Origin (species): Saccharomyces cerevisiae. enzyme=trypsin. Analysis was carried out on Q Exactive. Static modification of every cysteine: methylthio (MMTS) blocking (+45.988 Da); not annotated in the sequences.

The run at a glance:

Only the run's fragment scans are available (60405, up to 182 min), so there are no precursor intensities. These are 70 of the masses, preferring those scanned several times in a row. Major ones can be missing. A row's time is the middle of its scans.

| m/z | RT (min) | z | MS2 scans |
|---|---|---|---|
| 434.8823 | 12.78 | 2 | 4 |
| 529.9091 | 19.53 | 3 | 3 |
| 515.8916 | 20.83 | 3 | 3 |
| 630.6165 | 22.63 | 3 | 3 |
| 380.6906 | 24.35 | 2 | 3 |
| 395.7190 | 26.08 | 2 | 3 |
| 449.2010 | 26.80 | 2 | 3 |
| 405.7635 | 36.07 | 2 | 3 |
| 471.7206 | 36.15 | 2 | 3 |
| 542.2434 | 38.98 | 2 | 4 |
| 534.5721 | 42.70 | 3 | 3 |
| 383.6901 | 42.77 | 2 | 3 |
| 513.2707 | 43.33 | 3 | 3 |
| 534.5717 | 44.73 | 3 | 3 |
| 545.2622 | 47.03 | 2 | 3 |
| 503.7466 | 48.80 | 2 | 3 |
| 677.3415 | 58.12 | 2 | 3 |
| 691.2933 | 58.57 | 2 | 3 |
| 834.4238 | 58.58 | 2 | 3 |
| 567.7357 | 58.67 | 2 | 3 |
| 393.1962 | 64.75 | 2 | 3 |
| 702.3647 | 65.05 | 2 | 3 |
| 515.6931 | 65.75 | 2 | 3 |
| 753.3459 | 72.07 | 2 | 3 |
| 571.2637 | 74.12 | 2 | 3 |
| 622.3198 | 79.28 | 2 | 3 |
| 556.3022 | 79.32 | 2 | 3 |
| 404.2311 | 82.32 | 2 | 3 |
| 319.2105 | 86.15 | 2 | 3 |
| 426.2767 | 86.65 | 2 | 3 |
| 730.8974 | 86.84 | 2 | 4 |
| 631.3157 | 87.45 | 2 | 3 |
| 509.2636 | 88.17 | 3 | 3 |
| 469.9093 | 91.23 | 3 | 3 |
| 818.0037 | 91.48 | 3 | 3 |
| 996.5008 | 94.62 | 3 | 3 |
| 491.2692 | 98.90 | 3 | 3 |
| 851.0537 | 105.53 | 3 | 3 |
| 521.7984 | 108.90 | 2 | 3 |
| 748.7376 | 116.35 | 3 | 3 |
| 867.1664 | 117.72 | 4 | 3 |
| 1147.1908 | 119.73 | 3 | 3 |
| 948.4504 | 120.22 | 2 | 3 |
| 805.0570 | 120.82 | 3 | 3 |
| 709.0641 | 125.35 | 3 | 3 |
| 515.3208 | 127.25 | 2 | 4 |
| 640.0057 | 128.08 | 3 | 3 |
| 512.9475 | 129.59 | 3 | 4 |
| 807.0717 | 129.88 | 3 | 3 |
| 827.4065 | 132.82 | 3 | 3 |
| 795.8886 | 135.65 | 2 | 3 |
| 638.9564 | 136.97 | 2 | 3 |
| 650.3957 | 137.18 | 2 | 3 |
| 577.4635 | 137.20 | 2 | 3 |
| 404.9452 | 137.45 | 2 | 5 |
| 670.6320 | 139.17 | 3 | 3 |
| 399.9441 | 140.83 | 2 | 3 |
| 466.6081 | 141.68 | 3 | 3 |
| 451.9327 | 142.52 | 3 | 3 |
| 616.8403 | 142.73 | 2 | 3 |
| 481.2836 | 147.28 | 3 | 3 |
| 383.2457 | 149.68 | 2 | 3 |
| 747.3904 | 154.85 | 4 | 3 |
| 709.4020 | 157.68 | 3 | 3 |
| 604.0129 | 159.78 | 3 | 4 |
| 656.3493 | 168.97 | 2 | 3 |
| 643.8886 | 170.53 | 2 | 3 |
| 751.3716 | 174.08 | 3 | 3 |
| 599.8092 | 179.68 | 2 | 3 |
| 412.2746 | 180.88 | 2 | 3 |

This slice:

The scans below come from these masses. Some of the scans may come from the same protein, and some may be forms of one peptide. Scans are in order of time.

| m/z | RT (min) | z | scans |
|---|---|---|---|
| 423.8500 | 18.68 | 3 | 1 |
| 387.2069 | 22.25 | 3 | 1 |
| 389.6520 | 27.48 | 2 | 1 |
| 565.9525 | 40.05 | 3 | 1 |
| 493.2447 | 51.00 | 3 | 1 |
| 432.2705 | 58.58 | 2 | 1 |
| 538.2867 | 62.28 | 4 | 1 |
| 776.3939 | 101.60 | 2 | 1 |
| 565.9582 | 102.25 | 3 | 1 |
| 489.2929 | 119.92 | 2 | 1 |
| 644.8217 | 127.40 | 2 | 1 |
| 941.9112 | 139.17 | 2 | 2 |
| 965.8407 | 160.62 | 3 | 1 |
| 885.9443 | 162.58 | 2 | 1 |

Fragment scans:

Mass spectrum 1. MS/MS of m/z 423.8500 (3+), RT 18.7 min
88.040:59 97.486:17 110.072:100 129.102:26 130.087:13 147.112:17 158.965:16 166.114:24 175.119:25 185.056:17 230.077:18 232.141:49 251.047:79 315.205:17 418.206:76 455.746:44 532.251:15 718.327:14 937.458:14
Proposed sequence: DNAHNYHGEGR 99%
Source protein: E3 ubiquitin-protein ligase MAG2 (MAG2, Q06436)
What each peak is: [(88.040, "a1"), (110.072, "H immonium"), (175.119, "y1"), (230.077, "b2"), (232.141, "y2"), (418.206, "y4"), (718.327, "y6")]

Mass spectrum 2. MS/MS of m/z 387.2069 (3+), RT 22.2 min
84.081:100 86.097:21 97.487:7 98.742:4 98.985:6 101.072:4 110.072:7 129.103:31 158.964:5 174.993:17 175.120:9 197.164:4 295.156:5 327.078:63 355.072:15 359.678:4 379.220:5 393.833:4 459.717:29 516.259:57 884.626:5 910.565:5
Proposed sequence: KLAEEERER 99%
Source protein: UBX domain-containing protein 7 (UBX7, P38349)
What each peak is: [(84.081, "K-NH3 immonium"), (86.097, "L/I immonium"), (175.120, "y1"), (295.156, "y4²⁺"), (359.678, "y5²⁺"), (459.717, "y7²⁺"), (516.259, "y8²⁺")]

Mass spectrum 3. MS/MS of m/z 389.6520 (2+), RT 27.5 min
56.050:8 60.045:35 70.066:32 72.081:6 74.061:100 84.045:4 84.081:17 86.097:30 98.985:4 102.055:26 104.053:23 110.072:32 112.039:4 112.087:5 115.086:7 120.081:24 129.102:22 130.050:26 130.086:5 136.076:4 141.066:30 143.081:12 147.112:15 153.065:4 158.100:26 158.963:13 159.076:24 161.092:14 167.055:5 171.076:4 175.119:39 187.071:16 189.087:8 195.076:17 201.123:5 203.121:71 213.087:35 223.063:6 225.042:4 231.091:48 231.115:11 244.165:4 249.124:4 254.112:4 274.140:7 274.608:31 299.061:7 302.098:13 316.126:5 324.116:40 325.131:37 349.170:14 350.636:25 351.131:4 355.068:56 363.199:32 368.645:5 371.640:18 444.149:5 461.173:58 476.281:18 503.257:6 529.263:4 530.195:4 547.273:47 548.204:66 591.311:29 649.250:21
Proposed sequence: unknown

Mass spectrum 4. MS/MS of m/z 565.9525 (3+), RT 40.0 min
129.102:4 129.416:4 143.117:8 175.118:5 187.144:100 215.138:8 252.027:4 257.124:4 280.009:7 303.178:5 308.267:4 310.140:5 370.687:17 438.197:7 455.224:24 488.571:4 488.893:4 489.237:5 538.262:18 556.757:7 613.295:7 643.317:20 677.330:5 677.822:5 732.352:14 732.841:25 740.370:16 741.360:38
Proposed sequence: TIQQIHEEEERQR 99%
Source protein: Eukaryotic initiation factor 4F subunit p150 (TIF4631, P39935)
What each peak is: [(175.118, "y1"), (187.144, "a2"), (215.138, "b2"), (257.124, "int(QQ)"), (303.178, "y2"), (556.757, "y8²⁺"), (613.295, "y9²⁺"), (677.330, "y10²⁺"), (732.352, "y11-H2O²⁺"), (732.841, "y11-NH3²⁺"), (741.360, "y11²⁺")]

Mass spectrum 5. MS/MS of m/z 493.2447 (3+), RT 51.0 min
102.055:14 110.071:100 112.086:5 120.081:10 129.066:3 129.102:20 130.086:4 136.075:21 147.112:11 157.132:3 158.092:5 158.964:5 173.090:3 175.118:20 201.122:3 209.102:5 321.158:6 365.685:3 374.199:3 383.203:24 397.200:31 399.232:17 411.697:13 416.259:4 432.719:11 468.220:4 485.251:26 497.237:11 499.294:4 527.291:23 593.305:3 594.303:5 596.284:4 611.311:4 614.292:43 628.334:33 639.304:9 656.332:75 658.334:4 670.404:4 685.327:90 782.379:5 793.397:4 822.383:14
Proposed sequence: RLEQEHAEFYR 99%
Source protein: E3 ubiquitin-protein ligase MAG2 (MAG2, Q06436)
What each peak is: [(102.055, "E immonium"), (110.071, "H immonium"), (112.086, "R-NH3 immonium"), (120.081, "F immonium"), (136.075, "Y immonium"), (158.092, "y1-NH3"), (175.118, "y1"), (209.102, "int(HA)"), (321.158, "y2-NH3"), (397.200, "b6²⁺"), (399.232, "b3"), (411.697, "y6²⁺"), (432.719, "b7²⁺"), (468.220, "y3-NH3"), (485.251, "y3"), (497.237, "b8²⁺"), (499.294, "a4"), (527.291, "b4"), (596.284, "y4-H2O"), (614.292, "y4"), (628.334, "a5"), (639.304, "b5-NH3"), (656.332, "b5"), (685.327, "y5"), (793.397, "b6"), (822.383, "y6")]

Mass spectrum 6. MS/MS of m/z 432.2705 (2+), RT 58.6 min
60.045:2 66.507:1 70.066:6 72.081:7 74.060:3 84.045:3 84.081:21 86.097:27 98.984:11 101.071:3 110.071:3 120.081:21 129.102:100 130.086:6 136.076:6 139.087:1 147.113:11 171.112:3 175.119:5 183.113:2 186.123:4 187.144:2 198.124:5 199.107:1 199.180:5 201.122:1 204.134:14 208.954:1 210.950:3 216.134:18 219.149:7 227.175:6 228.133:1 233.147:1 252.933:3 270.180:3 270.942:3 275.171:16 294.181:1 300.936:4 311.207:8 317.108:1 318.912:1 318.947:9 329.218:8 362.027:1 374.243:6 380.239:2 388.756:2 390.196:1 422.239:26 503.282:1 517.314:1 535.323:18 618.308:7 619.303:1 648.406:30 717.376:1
Proposed sequence: KSLLGAFK 70%; or SKLLGAFK 25%
Source protein: Guanine nucleotide exchange factor subunit RGP1 (RGP1, P16664), if the peptide is right
What each peak is under the best match: [(60.045, "S immonium"), (84.081, "K-NH3 immonium"), (86.097, "L/I immonium"), (120.081, "F immonium"), (129.102, "y1-H2O"), (130.086, "y1-NH3"), (147.113, "y1"), (198.124, "b2-H2O"), (199.107, "b2-NH3"), (216.134, "b2"), (294.181, "y2"), (311.207, "b3-H2O"), (329.218, "b3"), (422.239, "y4"), (535.323, "y5"), (648.406, "y6")]

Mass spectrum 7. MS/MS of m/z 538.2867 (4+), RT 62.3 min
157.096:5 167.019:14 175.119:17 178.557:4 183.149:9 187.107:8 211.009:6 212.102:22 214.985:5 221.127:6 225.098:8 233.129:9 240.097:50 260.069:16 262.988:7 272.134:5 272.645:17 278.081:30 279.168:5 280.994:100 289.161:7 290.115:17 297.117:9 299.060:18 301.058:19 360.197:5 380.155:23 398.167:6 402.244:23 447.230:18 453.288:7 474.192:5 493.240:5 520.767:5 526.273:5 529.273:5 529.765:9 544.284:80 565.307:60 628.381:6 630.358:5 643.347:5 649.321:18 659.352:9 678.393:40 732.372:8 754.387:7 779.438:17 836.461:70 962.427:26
Proposed sequence: REDDKPKEEVAPLVPSANR 90%
Source protein: Eukaryotic initiation factor 4F subunit p150 (TIF4631, P39935)
What each peak is: [(175.119, "y1"), (272.134, "y2-NH3"), (272.645, "y5²⁺"), (289.161, "y2"), (360.197, "y3"), (447.230, "y4"), (526.273, "y5-H2O"), (544.284, "y5"), (643.347, "y6"), (649.321, "b11²⁺"), (754.387, "b13²⁺"), (836.461, "y8-NH3")]

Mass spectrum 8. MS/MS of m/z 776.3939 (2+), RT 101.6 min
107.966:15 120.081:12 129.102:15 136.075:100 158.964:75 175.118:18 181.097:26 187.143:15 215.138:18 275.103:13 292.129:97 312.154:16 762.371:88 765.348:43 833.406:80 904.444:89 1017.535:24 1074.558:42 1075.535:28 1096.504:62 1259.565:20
Proposed sequence: unknown

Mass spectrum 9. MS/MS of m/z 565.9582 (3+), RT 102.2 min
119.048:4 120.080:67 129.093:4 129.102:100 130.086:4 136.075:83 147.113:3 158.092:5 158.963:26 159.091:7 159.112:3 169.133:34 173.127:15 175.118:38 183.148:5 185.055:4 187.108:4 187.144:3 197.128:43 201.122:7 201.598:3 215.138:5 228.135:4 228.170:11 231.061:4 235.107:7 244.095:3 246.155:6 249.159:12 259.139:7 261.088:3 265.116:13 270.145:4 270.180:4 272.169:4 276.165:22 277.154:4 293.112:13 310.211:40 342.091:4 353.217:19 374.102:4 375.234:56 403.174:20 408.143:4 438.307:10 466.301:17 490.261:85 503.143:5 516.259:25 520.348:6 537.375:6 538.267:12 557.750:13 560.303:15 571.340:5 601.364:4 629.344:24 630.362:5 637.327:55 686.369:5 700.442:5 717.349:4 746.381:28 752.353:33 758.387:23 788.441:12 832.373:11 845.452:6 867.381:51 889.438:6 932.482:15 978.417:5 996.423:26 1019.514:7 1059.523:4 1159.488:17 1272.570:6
Proposed sequence: VKPVLYEDDFDVTR 98%
Source protein: E3 ubiquitin-protein ligase MAG2 (MAG2, Q06436)
What each peak is: [(120.080, "F immonium"), (136.075, "Y immonium"), (158.092, "y1-NH3"), (169.133, "int(PV-CO)"), (173.127, "int(VT-CO)"), (175.118, "y1"), (197.128, "int(PV)"), (201.122, "int(VT)"), (228.170, "b2"), (231.061, "int(DD)"), (249.159, "int(LY-CO)"), (259.139, "y2-NH3"), (265.116, "int(YE-CO)"), (276.165, "y2"), (277.154, "int(LY)"), (293.112, "int(YE)"), (310.211, "int(PVL)"), (375.234, "y3"), (438.307, "int(KPVL)"), (490.261, "y4"), (520.348, "b5-NH3"), (537.375, "b5"), (637.327, "y5"), (700.442, "b6"), (752.353, "y6"), (867.381, "y7"), (978.417, "y8-H2O"), (996.423, "y8"), (1059.523, "b9"), (1159.488, "y9"), (1272.570, "y10")]

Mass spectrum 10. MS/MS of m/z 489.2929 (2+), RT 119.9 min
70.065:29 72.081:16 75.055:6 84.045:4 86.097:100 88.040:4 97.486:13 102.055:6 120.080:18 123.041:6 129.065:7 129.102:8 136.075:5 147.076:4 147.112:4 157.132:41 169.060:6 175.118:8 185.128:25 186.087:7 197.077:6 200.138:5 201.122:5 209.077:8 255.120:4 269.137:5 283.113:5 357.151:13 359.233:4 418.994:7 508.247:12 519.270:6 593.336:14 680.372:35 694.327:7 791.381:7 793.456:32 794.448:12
Proposed sequence: ALLSSFIAR 98%
Source protein: vacuole-related protein 17 (VAC17, P25591)
What each peak is: [(86.097, "L/I immonium"), (120.080, "F immonium"), (157.132, "a2"), (175.118, "y1"), (185.128, "b2"), (201.122, "int(LS)"), (593.336, "y5"), (680.372, "y6"), (793.456, "y7")]

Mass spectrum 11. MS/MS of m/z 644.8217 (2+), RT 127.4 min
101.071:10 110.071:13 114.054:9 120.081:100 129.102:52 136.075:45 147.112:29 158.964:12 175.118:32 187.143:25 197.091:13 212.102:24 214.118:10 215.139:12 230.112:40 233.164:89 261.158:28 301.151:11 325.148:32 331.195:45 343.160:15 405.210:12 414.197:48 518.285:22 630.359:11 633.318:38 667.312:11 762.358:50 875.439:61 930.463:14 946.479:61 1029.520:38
Proposed sequence: (ac)-ATQALEDITER 99%
Source protein: vacuole-related protein 17 (VAC17, P25591)
What each peak is: [(101.071, "Q immonium"), (114.054, "b1"), (175.118, "y1"), (197.091, "b2-H2O"), (301.151, "int(TQA)"), (325.148, "b3-H2O"), (343.160, "b3"), (405.210, "y3"), (414.197, "b4"), (518.285, "y4"), (633.318, "y5"), (762.358, "y6"), (875.439, "y7"), (946.479, "y8")]

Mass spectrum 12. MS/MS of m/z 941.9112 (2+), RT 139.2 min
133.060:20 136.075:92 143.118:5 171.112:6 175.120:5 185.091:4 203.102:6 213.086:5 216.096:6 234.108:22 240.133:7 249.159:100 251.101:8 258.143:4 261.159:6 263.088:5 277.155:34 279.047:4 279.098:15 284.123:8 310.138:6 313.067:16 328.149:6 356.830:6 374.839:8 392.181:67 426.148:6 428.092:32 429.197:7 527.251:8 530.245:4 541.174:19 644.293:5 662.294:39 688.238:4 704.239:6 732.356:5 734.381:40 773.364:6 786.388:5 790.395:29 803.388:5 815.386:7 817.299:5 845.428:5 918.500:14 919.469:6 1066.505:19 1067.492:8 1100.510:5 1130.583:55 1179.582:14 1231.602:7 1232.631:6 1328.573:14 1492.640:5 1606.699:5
Proposed sequence: YIDYCLFEKPTETTN 99%
Source protein: Alpha-1,2-mannosyltransferase ALG9 (ALG9, P53868)
What each peak is: [(133.060, "y1"), (136.075, "Y immonium"), (185.091, "int(TT-H2O)"), (203.102, "int(TT)"), (216.096, "y2-H2O"), (234.108, "y2"), (240.133, "int(EK-H2O)"), (249.159, "a2"), (251.101, "int(DY-CO)"), (258.143, "int(EK)"), (261.159, "int(LF)"), (263.088, "int(CL)"), (277.155, "b2"), (279.098, "int(DY)"), (310.138, "int(PTE-H2O)"), (313.067, "int(YC)"), (328.149, "int(PTE)"), (392.181, "b3"), (426.148, "int(YCL)"), (428.092, "int(DYC)"), (429.197, "int(PTET)"), (530.245, "int(PTETT)"), (541.174, "int(IDYC)"), (644.293, "y6-H2O"), (662.294, "y6"), (704.239, "b5"), (773.364, "y7-NH3"), (790.395, "y7"), (1066.505, "y9"), (1179.582, "y10"), (1328.573, "y11")]

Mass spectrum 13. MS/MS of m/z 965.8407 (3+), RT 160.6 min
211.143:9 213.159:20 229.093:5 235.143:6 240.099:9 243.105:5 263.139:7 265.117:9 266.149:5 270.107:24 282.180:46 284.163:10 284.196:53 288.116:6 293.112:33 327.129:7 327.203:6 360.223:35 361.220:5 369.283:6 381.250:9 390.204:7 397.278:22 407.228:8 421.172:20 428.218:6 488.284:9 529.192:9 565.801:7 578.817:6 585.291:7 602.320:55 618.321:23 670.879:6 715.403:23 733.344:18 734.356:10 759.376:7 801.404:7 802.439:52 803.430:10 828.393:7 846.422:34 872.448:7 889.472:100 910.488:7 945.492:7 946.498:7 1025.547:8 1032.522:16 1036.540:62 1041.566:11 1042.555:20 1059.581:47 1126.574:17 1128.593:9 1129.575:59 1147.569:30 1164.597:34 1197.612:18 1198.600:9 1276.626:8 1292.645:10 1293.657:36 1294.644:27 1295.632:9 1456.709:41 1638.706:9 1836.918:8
Proposed sequence: IVALVNNYTAPIAVYEQFSSLNQGGVK 90%
Source protein: Alpha-1,2-mannosyltransferase ALG9 (ALG9, P53868)
What each peak is: [(211.143, "int(PI)"), (213.159, "b2"), (229.093, "int(NN)"), (235.143, "int(VY-CO)"), (263.139, "int(VY)"), (265.117, "int(YT)"), (282.180, "int(API)"), (284.196, "b3"), (293.112, "int(YE)"), (327.203, "int(LVN)"), (360.223, "y4"), (369.283, "a4"), (381.250, "int(PIAV)"), (397.278, "b4"), (421.172, "int(YEQ)"), (488.284, "y5"), (585.291, "y6-NH3"), (602.320, "y6"), (715.403, "y7"), (802.439, "y8"), (872.448, "y9-NH3"), (889.472, "y9"), (945.492, "y18-H2O²⁺"), (1036.540, "y10"), (1041.566, "b10-H2O"), (1042.555, "b10-NH3"), (1059.581, "b10"), (1147.569, "y11-NH3"), (1164.597, "y11"), (1276.626, "y12-NH3"), (1456.709, "y13")]

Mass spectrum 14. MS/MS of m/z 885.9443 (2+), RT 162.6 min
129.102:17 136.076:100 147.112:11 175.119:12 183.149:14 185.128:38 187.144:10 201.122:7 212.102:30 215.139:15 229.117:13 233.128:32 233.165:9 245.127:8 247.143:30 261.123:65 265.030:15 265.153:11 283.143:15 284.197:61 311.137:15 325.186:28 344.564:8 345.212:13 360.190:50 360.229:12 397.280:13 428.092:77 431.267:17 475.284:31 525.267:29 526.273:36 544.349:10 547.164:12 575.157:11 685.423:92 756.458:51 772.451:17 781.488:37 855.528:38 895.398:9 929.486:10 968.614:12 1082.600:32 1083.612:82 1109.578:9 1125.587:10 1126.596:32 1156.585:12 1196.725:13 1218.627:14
Proposed sequence: CDYFIDIVAPINLTK 99%
Source protein: Alpha-1,2-mannosyltransferase ALG9 (ALG9, P53868)
What each peak is: [(129.102, "y1-H2O"), (136.076, "Y immonium"), (147.112, "y1"), (265.030, "b2"), (284.197, "int(IVA)"), (325.186, "int(PIN)"), (428.092, "b3"), (475.284, "y4"), (547.164, "a4"), (575.157, "b4"), (685.423, "y6"), (756.458, "y7"), (855.528, "y8"), (968.614, "y9"), (1196.725, "y11")]

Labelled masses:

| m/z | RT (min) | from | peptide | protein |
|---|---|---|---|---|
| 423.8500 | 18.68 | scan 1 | DNAHNYHGEGR | MAG2 |
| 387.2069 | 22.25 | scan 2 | KLAEEERER | UBX7 |
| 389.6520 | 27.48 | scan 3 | unlabelled | - |
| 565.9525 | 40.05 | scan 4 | TIQQIHEEEERQR | TIF4631 |
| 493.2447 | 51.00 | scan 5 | RLEQEHAEFYR | MAG2 |
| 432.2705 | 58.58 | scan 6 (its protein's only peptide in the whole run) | KSLLGAFK (uncertain) | RGP1, if the peptide is right (rests on one peptide) |
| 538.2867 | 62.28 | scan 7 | REDDKPKEEVAPLVPSANR | TIF4631 |
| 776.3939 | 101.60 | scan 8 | unlabelled | - |
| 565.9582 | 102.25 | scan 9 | VKPVLYEDDFDVTR | MAG2 |
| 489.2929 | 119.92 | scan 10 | ALLSSFIAR | VAC17 |
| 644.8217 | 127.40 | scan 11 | (ac)-ATQALEDITER | VAC17 |
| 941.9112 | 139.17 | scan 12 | YIDYCLFEKPTETTN | ALG9 |
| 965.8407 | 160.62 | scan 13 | IVALVNNYTAPIAVYEQFSSLNQGGVK | ALG9 |
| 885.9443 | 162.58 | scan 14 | CDYFIDIVAPINLTK | ALG9 |

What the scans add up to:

- Scans 1, 5 and 9: 3 peptides of E3 ubiquitin-protein ligase MAG2 (MAG2, Q06436). These scans cover residues 55-65, 258-271 and 532-542 of its 670 residues.
- Scans 4 and 7: 2 peptides of Eukaryotic initiation factor 4F subunit p150 (TIF4631, P39935). These scans cover residues 560-578 and 863-875 of its 952 residues.
- Scans 10 and 11: 2 peptides of vacuole-related protein 17 (VAC17, P25591). These scans cover residues 2-12 and 334-342 of its 423 residues.
- Scans 12, 13 and 14: 3 peptides of Alpha-1,2-mannosyltransferase ALG9 (ALG9, P53868). These scans cover residues 366-392, 468-482 and 541-555 of its 555 residues.